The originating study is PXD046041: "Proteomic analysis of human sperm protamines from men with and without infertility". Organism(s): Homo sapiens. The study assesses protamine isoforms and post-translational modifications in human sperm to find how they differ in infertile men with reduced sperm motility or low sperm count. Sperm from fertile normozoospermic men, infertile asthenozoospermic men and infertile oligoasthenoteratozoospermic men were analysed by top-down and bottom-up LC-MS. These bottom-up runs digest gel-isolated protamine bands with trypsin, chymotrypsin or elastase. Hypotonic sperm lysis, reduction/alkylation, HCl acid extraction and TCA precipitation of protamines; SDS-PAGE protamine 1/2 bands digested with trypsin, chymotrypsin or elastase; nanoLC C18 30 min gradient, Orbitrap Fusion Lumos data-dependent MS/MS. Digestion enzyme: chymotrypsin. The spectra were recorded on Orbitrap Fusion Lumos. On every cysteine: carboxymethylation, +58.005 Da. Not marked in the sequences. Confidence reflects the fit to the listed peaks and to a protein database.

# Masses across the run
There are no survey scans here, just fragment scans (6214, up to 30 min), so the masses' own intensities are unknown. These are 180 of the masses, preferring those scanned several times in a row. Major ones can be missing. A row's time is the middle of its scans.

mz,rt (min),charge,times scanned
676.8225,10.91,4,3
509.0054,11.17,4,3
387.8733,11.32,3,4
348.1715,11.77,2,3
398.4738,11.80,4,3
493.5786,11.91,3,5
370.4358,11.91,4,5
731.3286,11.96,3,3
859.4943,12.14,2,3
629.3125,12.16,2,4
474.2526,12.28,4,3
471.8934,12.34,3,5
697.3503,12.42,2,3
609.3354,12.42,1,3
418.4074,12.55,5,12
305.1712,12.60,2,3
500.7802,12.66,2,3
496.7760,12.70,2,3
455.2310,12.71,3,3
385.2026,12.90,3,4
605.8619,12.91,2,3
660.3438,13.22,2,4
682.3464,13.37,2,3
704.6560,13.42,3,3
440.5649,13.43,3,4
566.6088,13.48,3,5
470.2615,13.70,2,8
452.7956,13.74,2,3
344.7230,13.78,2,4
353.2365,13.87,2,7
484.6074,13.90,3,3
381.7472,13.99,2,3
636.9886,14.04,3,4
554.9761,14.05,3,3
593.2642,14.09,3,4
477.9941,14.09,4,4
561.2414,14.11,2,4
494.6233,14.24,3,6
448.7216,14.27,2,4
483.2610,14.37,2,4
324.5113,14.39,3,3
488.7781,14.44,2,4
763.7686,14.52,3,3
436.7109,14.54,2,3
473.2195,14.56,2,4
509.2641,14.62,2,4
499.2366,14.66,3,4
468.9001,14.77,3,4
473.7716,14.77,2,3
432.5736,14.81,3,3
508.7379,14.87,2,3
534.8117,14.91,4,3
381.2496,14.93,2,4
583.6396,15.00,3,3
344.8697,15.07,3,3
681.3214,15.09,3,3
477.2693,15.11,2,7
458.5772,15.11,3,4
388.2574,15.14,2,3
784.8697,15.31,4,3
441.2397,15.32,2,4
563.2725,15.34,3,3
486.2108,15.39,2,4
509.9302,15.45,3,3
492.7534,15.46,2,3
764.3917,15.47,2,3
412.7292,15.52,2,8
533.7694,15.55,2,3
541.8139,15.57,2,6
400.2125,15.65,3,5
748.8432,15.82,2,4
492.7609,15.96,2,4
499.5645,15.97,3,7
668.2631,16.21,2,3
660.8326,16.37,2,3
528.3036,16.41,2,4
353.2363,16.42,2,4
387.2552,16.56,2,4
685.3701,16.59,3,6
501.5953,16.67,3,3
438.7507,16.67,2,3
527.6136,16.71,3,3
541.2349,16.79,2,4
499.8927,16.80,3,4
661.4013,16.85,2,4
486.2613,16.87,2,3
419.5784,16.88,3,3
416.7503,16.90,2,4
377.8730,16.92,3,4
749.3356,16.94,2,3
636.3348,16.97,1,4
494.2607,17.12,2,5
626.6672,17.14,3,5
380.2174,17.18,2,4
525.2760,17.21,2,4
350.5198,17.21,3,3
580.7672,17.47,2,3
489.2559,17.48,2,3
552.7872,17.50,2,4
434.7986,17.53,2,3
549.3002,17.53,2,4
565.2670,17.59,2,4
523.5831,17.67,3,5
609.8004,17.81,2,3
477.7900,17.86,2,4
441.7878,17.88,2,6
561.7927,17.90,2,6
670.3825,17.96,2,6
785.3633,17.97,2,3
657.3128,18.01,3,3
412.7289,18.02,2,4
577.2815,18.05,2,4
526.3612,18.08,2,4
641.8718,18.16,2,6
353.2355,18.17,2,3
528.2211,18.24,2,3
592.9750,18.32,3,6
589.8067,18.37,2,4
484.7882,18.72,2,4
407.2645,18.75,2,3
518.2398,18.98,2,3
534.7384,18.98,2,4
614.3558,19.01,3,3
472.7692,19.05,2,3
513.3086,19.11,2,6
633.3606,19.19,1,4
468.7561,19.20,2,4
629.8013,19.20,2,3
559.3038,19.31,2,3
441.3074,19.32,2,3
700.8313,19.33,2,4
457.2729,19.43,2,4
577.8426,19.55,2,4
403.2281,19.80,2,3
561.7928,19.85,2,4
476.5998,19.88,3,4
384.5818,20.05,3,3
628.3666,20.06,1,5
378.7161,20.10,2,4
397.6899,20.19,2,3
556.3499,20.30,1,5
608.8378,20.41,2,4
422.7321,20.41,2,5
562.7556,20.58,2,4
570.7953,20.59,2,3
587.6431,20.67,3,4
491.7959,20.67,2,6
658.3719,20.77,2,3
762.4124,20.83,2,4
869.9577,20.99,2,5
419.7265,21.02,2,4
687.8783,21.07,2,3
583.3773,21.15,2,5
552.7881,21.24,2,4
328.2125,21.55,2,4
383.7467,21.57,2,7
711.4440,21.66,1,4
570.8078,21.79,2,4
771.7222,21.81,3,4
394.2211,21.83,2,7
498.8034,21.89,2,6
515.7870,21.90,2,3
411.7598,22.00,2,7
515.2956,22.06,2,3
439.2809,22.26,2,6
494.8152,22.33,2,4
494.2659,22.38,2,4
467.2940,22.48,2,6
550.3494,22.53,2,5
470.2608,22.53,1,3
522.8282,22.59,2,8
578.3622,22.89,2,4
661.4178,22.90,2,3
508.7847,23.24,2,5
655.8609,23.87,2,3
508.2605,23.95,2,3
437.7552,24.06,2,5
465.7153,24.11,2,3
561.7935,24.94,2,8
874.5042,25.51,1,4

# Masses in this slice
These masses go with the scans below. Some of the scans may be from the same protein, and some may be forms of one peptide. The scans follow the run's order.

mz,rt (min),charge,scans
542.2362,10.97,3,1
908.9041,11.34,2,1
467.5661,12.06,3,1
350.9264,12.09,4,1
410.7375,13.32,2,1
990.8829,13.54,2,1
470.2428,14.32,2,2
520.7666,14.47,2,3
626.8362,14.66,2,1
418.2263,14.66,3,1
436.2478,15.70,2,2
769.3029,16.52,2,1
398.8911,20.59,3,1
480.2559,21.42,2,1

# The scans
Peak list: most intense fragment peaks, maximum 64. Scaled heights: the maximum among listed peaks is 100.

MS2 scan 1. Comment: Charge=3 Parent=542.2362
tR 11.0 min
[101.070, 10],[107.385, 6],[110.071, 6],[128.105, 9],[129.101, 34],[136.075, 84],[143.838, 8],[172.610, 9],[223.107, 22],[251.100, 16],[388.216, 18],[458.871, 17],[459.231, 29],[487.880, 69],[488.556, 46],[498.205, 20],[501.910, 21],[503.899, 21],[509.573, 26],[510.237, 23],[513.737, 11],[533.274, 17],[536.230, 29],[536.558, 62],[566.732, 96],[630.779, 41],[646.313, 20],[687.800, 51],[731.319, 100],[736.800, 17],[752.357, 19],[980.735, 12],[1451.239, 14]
Peptide call: YSNKHCRGSTPRC
How sure: 90%
Labelled peaks:
| m/z | ion |
|---|---|
| 498.21 | y8^2 |
| 566.73 | y9^2 |
| 630.78 | y10^2 |
| 687.80 | y11^2 |
| 458.87 | y11^3 |
| 731.32 | y12^2 |
| 487.88 | y12^3 |
| 251.10 | b2 |
| 223.11 | a2 |
| 536.23 | precursor-H2O^3 |
| 536.56 | precursor-NH3^3 |
| 110.07 | immonium H |
| 136.08 | immonium Y |

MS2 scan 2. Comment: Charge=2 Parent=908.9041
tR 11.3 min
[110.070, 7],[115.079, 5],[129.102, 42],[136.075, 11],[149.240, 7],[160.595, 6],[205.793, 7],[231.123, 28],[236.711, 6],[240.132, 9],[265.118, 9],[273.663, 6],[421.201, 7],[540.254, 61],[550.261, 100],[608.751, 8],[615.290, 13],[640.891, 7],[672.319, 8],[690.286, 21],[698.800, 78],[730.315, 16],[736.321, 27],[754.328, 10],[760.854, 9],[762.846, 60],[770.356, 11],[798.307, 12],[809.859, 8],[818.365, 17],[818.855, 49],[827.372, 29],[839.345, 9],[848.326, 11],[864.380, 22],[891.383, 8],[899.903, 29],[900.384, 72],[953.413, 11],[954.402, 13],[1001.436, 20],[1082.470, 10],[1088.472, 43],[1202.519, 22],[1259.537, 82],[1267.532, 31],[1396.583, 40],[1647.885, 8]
Peptide call: YEKHGNSHQGEPRDY
How sure: 99%
Labelled peaks:
| m/z | ion |
|---|---|
| 550.26 | y4 |
| 736.32 | y6 |
| 864.38 | y7 |
| 1001.44 | y8 |
| 1088.47 | y9 |
| 1202.52 | y10 |
| 1259.54 | y11 |
| 1396.58 | y12 |
| 698.80 | y12^2 |
| 762.85 | y13^2 |
| 827.37 | y14^2 |
| 421.20 | b3 |
| 615.29 | b5 |
| 953.41 | b8 |
| 1267.53 | b11 |
| 760.85 | b13^2 |
| 818.37 | b14^2 |
| 690.29 | y12-NH3^2 |
| 754.33 | y13-NH3^2 |
| 818.86 | y14-NH3^2 |
| 540.25 | b4-H2O |
| 809.86 | b14-NH3^2 |
| 265.12 | a2 |
| 899.90 | precursor-H2O^2 |
| 900.38 | precursor-NH3^2 |
| 110.07 | immonium H |
| 136.08 | immonium Y |

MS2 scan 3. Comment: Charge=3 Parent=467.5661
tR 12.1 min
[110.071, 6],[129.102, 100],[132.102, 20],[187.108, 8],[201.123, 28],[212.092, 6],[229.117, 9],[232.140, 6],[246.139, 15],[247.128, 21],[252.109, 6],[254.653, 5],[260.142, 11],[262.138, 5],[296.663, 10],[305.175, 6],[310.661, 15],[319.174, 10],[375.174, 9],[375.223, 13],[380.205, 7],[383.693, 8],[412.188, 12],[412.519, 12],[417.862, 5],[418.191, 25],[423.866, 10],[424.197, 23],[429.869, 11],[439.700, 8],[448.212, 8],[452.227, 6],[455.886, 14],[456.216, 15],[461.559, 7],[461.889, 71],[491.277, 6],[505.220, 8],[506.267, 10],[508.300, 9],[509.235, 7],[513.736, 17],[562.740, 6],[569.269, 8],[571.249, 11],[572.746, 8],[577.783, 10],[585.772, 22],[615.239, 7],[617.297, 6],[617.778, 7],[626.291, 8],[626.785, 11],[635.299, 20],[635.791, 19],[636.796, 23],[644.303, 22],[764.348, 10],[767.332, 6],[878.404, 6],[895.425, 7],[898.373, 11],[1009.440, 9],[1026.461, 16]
Peptide call: KKNHEEEMKDL
How sure: 99%
Labelled peaks:
| m/z | ion |
|---|---|
| 132.10 | y1 |
| 247.13 | y2 |
| 375.22 | y3 |
| 506.27 | y4 |
| 764.35 | y6 |
| 572.75 | y9^2 |
| 636.80 | y10^2 |
| 129.10 | b2^2 |
| 508.30 | b4 |
| 254.65 | b4^2 |
| 319.17 | b5^2 |
| 383.69 | b6^2 |
| 895.43 | b7 |
| 448.21 | b7^2 |
| 1026.46 | b8 |
| 513.74 | b8^2 |
| 577.78 | b9^2 |
| 229.12 | y2-H2O |
| 617.30 | y5-H2O |
| 246.14 | b4-NH3^2 |
| 310.66 | b5-NH3^2 |
| 878.40 | b7-NH3 |
| 439.70 | b7-NH3^2 |
| 1009.44 | b8-NH3 |
| 505.22 | b8-NH3^2 |
| 569.27 | b9-NH3^2 |
| 626.29 | b10-H2O^2 |
| 626.79 | b10-NH3^2 |
| 461.56 | precursor-H2O^3 |
| 461.89 | precursor-NH3^3 |
| 252.11 | NH internal |
| 260.14 | MK internal |
| 380.21 | KNH internal |
| 110.07 | immonium H |

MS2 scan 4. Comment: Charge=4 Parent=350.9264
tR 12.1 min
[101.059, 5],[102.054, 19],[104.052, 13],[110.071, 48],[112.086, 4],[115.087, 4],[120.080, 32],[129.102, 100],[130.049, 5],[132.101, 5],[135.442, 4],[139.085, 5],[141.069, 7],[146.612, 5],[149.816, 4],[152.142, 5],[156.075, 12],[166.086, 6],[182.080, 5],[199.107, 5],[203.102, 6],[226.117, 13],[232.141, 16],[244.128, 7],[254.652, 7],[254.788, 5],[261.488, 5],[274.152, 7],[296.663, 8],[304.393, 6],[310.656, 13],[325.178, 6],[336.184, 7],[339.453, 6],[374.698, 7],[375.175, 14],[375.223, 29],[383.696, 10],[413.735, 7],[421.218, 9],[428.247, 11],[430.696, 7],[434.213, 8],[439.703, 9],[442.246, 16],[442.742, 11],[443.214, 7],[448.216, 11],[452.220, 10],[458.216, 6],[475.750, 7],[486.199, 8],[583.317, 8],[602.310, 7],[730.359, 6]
The same neutral mass as scan 3, in a different charge state and at about the same time. The peaks in common include that scan's b2^2, b4^2, b6^2, b7^2, y1 and y3.
Peptide call: KKNHEEEMKDL
How sure: 99%
Labelled peaks:
| m/z | ion |
|---|---|
| 132.10 | y1 |
| 375.22 | y3 |
| 129.10 | b2^2 |
| 254.65 | b4^2 |
| 383.70 | b6^2 |
| 448.22 | b7^2 |
| 310.66 | b5-NH3^2 |
| 439.70 | b7-NH3^2 |
| 102.05 | immonium E |
| 104.05 | immonium M |
| 110.07 | immonium H |

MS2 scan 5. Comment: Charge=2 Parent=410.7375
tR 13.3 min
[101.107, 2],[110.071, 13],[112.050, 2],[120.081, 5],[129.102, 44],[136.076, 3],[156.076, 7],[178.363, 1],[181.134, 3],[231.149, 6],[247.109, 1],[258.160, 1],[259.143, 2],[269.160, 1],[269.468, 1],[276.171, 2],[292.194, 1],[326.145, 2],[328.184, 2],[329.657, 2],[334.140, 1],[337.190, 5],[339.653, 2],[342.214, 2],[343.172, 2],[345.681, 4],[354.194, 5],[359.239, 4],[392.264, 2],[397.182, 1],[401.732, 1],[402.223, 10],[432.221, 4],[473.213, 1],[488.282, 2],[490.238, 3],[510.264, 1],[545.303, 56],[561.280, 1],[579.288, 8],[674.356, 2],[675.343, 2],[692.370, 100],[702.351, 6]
Peptide call: KFGERAL
How sure: 99%
Labelled peaks:
| m/z | ion |
|---|---|
| 359.24 | y3 |
| 488.28 | y4 |
| 545.30 | y5 |
| 692.37 | y6 |
| 276.17 | b2 |
| 342.21 | y3-NH3 |
| 674.36 | y6-H2O |
| 675.34 | y6-NH3 |
| 258.16 | b2-H2O |
| 259.14 | b2-NH3 |
| 101.11 | a1 |
| 401.73 | precursor-H2O^2 |
| 402.22 | precursor-NH3^2 |
| 334.14 | FGE internal |
| 343.17 | GER internal |
| 490.24 | FGER internal |
| 120.08 | immonium F |

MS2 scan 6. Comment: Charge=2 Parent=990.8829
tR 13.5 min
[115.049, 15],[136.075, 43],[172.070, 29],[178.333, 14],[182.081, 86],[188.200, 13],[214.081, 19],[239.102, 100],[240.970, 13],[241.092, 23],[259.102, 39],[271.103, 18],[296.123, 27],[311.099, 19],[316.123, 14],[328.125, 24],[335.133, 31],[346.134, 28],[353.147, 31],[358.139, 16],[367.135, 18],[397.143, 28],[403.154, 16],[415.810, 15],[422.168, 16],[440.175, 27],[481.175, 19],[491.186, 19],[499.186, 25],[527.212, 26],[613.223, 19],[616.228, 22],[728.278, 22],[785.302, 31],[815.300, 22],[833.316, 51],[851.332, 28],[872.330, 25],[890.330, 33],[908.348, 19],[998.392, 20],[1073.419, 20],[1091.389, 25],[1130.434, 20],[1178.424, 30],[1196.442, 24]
Peptide call: GGGSSGGGGGGYGGGSSGGGSSSGGGY
How sure: 99%
Labelled peaks:
| m/z | ion |
|---|---|
| 182.08 | y1 |
| 239.10 | y2 |
| 296.12 | y3 |
| 353.15 | y4 |
| 440.18 | y5 |
| 527.21 | y6 |
| 728.28 | y9 |
| 785.30 | y10 |
| 872.33 | y11 |
| 1073.42 | y14 |
| 1130.43 | y15 |
| 115.05 | b2 |
| 172.07 | b3 |
| 259.10 | b4 |
| 346.13 | b5 |
| 403.15 | b6 |
| 851.33 | b12 |
| 908.35 | b13 |
| 1196.44 | b17 |
| 335.13 | y4-H2O |
| 422.17 | y5-H2O |
| 998.39 | y13-H2O |
| 241.09 | b4-H2O |
| 328.13 | b5-H2O |
| 499.19 | b8-H2O |
| 613.22 | b10-H2O |
| 833.32 | b12-H2O |
| 890.33 | b13-H2O |
| 1178.42 | b17-H2O |
| 136.08 | immonium Y |

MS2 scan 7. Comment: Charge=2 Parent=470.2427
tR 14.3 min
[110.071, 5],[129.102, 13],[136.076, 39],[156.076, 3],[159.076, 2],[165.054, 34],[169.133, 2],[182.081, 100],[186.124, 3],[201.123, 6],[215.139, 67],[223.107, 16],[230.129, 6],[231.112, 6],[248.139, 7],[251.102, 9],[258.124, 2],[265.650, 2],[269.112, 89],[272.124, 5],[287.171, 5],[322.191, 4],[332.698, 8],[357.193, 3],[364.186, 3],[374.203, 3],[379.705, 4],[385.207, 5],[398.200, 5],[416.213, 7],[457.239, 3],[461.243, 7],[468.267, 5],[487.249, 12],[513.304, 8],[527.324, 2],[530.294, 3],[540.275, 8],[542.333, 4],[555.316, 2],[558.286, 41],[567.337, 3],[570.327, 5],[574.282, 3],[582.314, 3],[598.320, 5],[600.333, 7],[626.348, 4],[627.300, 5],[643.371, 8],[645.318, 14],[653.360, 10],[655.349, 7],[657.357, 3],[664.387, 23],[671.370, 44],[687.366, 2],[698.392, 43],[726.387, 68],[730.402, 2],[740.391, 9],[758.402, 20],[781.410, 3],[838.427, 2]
Peptide call: TGKEAALSY
How sure: 99%
Labelled peaks:
| m/z | ion |
|---|---|
| 182.08 | y1 |
| 269.11 | y2 |
| 781.41 | y7 |
| 838.43 | y8 |
| 159.08 | b2 |
| 287.17 | b3 |
| 416.21 | b4 |
| 487.25 | b5 |
| 558.29 | b6 |
| 671.37 | b7 |
| 758.40 | b8 |
| 379.71 | b8^2 |
| 251.10 | y2-H2O |
| 364.19 | y3-H2O |
| 398.20 | b4-H2O |
| 540.28 | b6-H2O |
| 653.36 | b7-H2O |
| 740.39 | b8-H2O |
| 530.29 | a6 |
| 643.37 | a7 |
| 186.12 | GK internal |
| 201.12 | LS internal |
| 272.12 | EAA internal |
| 385.21 | EAAL internal |
| 136.08 | immonium Y |

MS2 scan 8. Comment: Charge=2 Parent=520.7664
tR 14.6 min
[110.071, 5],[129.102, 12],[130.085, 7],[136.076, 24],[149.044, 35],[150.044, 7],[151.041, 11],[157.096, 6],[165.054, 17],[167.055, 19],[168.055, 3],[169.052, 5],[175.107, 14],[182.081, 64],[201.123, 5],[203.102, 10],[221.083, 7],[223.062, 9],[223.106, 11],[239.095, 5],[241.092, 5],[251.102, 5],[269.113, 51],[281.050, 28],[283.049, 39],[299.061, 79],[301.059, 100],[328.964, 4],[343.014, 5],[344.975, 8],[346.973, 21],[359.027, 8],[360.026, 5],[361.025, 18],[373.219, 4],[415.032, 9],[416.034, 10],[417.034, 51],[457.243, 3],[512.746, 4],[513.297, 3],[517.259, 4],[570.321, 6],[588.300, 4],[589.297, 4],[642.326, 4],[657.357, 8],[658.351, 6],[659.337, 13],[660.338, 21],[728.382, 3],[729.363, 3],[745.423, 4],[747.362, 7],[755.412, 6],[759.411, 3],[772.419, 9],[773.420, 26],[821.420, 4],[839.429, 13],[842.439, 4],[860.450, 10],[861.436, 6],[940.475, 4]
Relative to scan 7, this peptide measures about 101.05 Da heavier. Shared peaks include scan 7's y1 and y2. Moved by the same mass: scan 7's b4 to 517.26 (b5 here), b5 to 588.30 (b6 here), b6 to 659.34 (b7 here), b7 to 772.42 (b8 here).
Peptide call: TTGKEAALSY
How sure: 99%
Labelled peaks:
| m/z | ion |
|---|---|
| 182.08 | y1 |
| 269.11 | y2 |
| 203.10 | b2 |
| 517.26 | b5 |
| 588.30 | b6 |
| 659.34 | b7 |
| 772.42 | b8 |
| 251.10 | y2-H2O |
| 175.11 | a2 |
| 136.08 | immonium Y |

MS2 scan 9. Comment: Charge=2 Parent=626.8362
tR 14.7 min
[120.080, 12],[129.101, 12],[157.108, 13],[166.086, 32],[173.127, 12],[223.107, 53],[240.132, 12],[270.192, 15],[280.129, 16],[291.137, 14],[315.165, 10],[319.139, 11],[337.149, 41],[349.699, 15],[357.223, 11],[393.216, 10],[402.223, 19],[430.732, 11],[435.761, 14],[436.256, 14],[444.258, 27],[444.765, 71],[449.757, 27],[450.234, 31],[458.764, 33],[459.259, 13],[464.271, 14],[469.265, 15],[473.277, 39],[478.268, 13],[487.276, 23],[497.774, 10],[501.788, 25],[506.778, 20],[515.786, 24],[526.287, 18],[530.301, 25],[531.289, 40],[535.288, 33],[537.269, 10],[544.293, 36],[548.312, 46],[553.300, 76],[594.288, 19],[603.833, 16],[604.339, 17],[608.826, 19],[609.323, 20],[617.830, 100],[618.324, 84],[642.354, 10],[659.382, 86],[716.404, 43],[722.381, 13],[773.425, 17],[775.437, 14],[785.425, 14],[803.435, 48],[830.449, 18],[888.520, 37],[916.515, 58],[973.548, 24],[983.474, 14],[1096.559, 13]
Peptide call: RISSSKGSLGGGF
How sure: 99%
Labelled peaks:
| m/z | ion |
|---|---|
| 166.09 | y1 |
| 223.11 | y2 |
| 280.13 | y3 |
| 337.15 | y4 |
| 450.23 | y5 |
| 537.27 | y6 |
| 594.29 | y7 |
| 722.38 | y8 |
| 983.47 | y11 |
| 1096.56 | y12 |
| 270.19 | b2 |
| 357.22 | b3 |
| 444.26 | b4 |
| 531.29 | b5 |
| 659.38 | b6 |
| 716.40 | b7 |
| 803.44 | b8 |
| 402.22 | b8^2 |
| 916.52 | b9 |
| 458.76 | b9^2 |
| 973.55 | b10 |
| 487.28 | b10^2 |
| 515.79 | b11^2 |
| 544.29 | b12^2 |
| 319.14 | y4-H2O |
| 642.35 | b6-NH3 |
| 349.70 | b7-H2O^2 |
| 785.43 | b8-H2O |
| 393.22 | b8-H2O^2 |
| 449.76 | b9-H2O^2 |
| 478.27 | b10-H2O^2 |
| 506.78 | b11-H2O^2 |
| 535.29 | b12-H2O^2 |
| 775.44 | a8 |
| 888.52 | a9 |
| 617.83 | precursor-H2O^2 |
| 618.32 | precursor-NH3^2 |
| 315.17 | GSLG internal |
| 120.08 | immonium F |

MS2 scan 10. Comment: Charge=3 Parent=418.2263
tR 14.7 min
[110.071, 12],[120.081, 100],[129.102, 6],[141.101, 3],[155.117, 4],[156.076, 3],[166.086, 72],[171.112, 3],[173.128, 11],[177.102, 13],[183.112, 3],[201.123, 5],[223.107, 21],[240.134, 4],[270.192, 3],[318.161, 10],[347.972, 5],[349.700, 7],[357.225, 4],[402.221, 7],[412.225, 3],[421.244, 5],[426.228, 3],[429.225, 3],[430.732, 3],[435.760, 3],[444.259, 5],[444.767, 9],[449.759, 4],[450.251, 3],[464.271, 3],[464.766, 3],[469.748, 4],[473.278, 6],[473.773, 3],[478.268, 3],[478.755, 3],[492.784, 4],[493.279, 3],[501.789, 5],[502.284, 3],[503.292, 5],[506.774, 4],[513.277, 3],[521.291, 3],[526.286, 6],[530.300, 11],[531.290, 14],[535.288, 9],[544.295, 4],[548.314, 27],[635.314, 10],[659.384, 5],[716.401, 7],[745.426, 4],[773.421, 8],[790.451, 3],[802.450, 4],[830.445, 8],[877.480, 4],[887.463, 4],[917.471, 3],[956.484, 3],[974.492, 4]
The same neutral mass as scan 9, in a different charge state and at about the same time. Shared peaks include that scan's b4, b5, b6, b7, b8^2, b12^2, y1 and y2.
Peptide call: RISSSKGSLGGGF
How sure: 99%
Labelled peaks:
| m/z | ion |
|---|---|
| 166.09 | y1 |
| 223.11 | y2 |
| 270.19 | b2 |
| 357.23 | b3 |
| 444.26 | b4 |
| 531.29 | b5 |
| 659.38 | b6 |
| 716.40 | b7 |
| 402.22 | b8^2 |
| 544.30 | b12^2 |
| 513.28 | b5-H2O |
| 349.70 | b7-H2O^2 |
| 449.76 | b9-H2O^2 |
| 450.25 | b9-NH3^2 |
| 478.27 | b10-H2O^2 |
| 478.76 | b10-NH3^2 |
| 506.77 | b11-H2O^2 |
| 535.29 | b12-H2O^2 |
| 503.29 | a5 |
| 412.23 | precursor-H2O^3 |
| 171.11 | LG internal |
| 173.13 | IS-CO internal |
| 183.11 | IS-H2O internal |
| 201.12 | IS internal |
| 120.08 | immonium F |

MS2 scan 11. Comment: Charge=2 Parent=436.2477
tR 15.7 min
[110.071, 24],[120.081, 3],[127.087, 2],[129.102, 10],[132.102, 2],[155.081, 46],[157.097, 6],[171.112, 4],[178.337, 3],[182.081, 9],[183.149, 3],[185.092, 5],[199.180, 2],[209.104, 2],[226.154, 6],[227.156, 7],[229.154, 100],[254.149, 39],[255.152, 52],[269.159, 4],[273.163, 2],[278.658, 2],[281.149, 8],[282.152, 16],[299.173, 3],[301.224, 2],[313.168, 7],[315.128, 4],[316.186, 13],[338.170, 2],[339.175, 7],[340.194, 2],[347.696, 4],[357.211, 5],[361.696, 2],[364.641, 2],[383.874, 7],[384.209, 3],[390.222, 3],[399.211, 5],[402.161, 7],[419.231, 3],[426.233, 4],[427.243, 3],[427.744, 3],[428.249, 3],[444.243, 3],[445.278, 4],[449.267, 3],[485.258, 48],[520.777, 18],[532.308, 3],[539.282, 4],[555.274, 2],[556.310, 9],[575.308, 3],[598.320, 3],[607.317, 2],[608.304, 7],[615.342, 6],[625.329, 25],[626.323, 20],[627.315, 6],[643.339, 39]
Peptide call: KLDAQSPL
How sure: 99%
Labelled peaks:
| m/z | ion |
|---|---|
| 132.10 | y1 |
| 229.15 | y2 |
| 316.19 | y3 |
| 444.24 | y4 |
| 357.21 | b3 |
| 428.25 | b4 |
| 556.31 | b5 |
| 278.66 | b5^2 |
| 643.34 | b6 |
| 426.23 | y4-H2O |
| 539.28 | b5-NH3 |
| 625.33 | b6-H2O |
| 313.17 | b6-H2O^2 |
| 361.70 | b7-H2O^2 |
| 615.34 | a6 |
| 427.24 | precursor-H2O^2 |
| 315.13 | DAQ internal |
| 402.16 | DAQS internal |
| 427.74 | precursor-H2O^2 13C |

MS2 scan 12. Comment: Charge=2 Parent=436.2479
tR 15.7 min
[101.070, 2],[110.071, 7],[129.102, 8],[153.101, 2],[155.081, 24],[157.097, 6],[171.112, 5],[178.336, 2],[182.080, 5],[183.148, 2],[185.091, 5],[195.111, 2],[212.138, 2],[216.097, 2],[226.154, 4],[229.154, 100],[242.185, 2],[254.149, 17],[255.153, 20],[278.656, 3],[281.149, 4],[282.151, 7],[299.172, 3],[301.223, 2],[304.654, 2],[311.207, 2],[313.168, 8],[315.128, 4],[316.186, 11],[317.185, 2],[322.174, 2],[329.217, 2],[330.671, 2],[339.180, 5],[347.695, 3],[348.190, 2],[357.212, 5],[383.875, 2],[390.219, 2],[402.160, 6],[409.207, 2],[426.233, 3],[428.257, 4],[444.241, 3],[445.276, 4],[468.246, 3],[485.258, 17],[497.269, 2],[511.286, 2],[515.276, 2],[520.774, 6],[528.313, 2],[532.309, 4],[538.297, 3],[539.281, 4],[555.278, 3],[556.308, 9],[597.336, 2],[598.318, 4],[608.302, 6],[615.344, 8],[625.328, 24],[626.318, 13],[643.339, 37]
The same precursor as scan 11 and at about the same time. Recurring here: that scan's b3, b5, b5^2, b6, y2, y3 and y4.
Peptide call: KLDAQSPL
How sure: 99%
Labelled peaks:
| m/z | ion |
|---|---|
| 229.15 | y2 |
| 316.19 | y3 |
| 444.24 | y4 |
| 515.28 | y5 |
| 242.19 | b2 |
| 357.21 | b3 |
| 556.31 | b5 |
| 278.66 | b5^2 |
| 643.34 | b6 |
| 322.17 | b6^2 |
| 426.23 | y4-H2O |
| 497.27 | y5-H2O |
| 538.30 | b5-H2O |
| 539.28 | b5-NH3 |
| 625.33 | b6-H2O |
| 626.32 | b6-NH3 |
| 313.17 | b6-H2O^2 |
| 329.22 | a3 |
| 528.31 | a5 |
| 615.34 | a6 |
| 157.10 | SP-CO internal |
| 185.09 | SP internal |
| 216.10 | QS internal |
| 315.13 | DAQ internal |
| 402.16 | DAQS internal |
| 101.07 | immonium Q |

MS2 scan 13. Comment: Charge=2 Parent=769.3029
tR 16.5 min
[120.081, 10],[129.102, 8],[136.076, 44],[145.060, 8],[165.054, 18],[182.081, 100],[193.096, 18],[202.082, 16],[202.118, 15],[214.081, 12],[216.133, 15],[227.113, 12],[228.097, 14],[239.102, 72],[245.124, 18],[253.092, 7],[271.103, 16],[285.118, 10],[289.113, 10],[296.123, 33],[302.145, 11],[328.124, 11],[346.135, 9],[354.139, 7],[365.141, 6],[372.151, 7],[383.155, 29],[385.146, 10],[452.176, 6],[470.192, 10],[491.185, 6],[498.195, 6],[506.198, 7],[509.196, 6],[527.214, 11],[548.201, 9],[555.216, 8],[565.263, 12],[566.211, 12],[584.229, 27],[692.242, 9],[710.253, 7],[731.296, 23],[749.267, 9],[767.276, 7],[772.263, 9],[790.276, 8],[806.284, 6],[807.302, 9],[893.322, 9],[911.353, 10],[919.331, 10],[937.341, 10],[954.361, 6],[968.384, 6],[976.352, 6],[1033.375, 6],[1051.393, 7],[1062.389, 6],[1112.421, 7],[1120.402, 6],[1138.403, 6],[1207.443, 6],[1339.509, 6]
Peptide call: SRGSSGGGCFGGSSGGY
How sure: 99%
Labelled peaks:
| m/z | ion |
|---|---|
| 182.08 | y1 |
| 239.10 | y2 |
| 296.12 | y3 |
| 383.16 | y4 |
| 470.19 | y5 |
| 527.21 | y6 |
| 584.23 | y7 |
| 731.30 | y8 |
| 807.30 | b9 |
| 506.20 | b11^2 |
| 365.14 | y4-H2O |
| 452.18 | y5-H2O |
| 509.20 | y6-H2O |
| 227.11 | b2-NH3 |
| 790.28 | b9-NH3 |
| 937.34 | b10-NH3 |
| 1051.39 | b12-NH3 |
| 145.06 | GS internal |
| 202.08 | SGG internal |
| 289.11 | GSSG internal |
| 120.08 | immonium F |
| 136.08 | immonium Y |

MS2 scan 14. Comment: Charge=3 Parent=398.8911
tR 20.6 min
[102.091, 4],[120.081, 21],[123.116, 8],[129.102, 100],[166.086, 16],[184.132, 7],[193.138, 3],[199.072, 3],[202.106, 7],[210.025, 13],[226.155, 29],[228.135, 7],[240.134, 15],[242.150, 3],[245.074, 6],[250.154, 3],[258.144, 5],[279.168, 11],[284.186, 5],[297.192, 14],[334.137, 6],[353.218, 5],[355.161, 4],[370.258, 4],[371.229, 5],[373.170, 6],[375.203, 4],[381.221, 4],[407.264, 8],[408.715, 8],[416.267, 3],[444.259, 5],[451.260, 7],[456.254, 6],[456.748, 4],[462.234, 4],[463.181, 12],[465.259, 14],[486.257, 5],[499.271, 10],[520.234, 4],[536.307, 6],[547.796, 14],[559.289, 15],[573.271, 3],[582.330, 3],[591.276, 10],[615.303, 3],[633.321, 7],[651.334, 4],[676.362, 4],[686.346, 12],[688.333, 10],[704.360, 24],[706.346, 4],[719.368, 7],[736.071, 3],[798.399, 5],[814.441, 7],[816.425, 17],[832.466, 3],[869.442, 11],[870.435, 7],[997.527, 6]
Peptide call: VPKAFDEKLF selected as M+1
How sure: 99%
Labelled peaks:
| m/z | ion |
|---|---|
| 166.09 | y1 |
| 279.17 | y2 |
| 407.26 | y3 |
| 536.31 | y4 |
| 651.33 | y5 |
| 798.40 | y6 |
| 869.44 | y7 |
| 997.53 | y8 |
| 499.27 | y8^2 |
| 547.80 | y9^2 |
| 633.32 | y5-H2O |
| 297.19 | PKA internal |
| 334.14 | AFD internal |
| 353.22 | EKL-H2O internal |
| 355.16 | DEK-H2O internal |
| 371.23 | EKL internal |
| 373.17 | DEK internal |
| 444.26 | PKAF internal |
| 462.23 | KAFD internal |
| 463.18 | AFDE internal |
| 486.26 | DEKL internal |
| 559.29 | PKAFD internal |
| 688.33 | PKAFDE internal |
| 120.08 | immonium F |

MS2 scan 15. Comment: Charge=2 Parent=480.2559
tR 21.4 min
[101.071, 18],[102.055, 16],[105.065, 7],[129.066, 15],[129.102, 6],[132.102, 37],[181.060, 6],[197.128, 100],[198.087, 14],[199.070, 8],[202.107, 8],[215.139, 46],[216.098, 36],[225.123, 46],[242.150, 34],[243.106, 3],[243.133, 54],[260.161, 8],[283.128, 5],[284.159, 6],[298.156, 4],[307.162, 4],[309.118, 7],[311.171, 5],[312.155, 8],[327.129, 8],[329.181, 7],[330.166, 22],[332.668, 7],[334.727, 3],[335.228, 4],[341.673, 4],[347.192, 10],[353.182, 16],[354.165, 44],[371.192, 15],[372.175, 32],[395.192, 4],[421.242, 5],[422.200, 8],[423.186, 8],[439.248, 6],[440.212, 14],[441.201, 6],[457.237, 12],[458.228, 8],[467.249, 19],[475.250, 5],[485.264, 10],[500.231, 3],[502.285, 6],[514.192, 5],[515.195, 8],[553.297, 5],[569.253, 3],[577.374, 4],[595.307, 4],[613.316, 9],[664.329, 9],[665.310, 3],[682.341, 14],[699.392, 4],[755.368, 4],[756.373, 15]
Peptide call: EIELQSQL
How sure: 99%
Labelled peaks:
| m/z | ion |
|---|---|
| 132.10 | y1 |
| 260.16 | y2 |
| 347.19 | y3 |
| 475.25 | y4 |
| 243.13 | b2 |
| 372.18 | b3 |
| 485.26 | b4 |
| 613.32 | b5 |
| 242.15 | y2-H2O |
| 329.18 | y3-H2O |
| 330.17 | y3-NH3 |
| 457.24 | y4-H2O |
| 458.23 | y4-NH3 |
| 225.12 | b2-H2O |
| 354.17 | b3-H2O |
| 467.25 | b4-H2O |
| 595.31 | b5-H2O |
| 682.34 | b6-H2O |
| 102.06 | a1 |
| 215.14 | a2 |
| 198.09 | QS-H2O internal |
| 216.10 | QS internal |
| 353.18 | ELQ-H2O internal |
| 371.19 | ELQ internal |
| 101.07 | immonium Q |

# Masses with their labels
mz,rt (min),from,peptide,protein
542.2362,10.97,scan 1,YSNKHCRGSTPRC,PLA2G2A
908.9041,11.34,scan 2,YEKHGNSHQGEPRDY,"KRT10 (or a close relative), a contaminant"
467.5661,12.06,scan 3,KKNHEEEMKDL,"KRT10 (or a close relative), a contaminant"
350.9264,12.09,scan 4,KKNHEEEMKDL,"KRT10 (or a close relative), a contaminant"
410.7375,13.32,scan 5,KFGERAL,"ALB of Bos taurus, a contaminant"
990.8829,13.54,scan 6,GGGSSGGGGGGYGGGSSGGGSSSGGGY,"KRT10 (or a close relative), a contaminant"
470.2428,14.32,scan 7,TGKEAALSY,PLA2G2A
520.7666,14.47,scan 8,TTGKEAALSY,PLA2G2A
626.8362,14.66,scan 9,RISSSKGSLGGGF,"KRT10 (or a close relative), a contaminant"
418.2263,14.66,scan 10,RISSSKGSLGGGF,"KRT10 (or a close relative), a contaminant"
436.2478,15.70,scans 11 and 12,KLDAQSPL,SPACDR
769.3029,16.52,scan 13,SRGSSGGGCFGGSSGGY,"KRT10 (or a close relative), a contaminant"
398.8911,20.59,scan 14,VPKAFDEKLF selected as M+1,"ALB of Bos taurus, a contaminant"
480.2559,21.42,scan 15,EIELQSQL,"KRT10 (or a close relative), a contaminant"

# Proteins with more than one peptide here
- Scans 1, 7 and 8: 3 peptides of Phospholipase A2, membrane associated (PLA2G2A, P14555). These scans cover residues 32-41 and 132-144 of its 144 residues.
- Scans 2, 3, 4, 6, 9, 10, 13 and 15: 6 peptides of Keratin, type I cytoskeletal 10 (KRT10, P13645), a common contaminant. These scans cover residues 35-47, 58-74, 182-196, 284-294, 376-383 and 531-557 of its 584 residues. 1 of the peptides could also come from a close relative.
- Scans 5 and 14: 2 peptides of Albumin (ALB, P02769, Bos taurus), a common contaminant. These scans cover residues 228-234 and 521-530 of its 607 residues.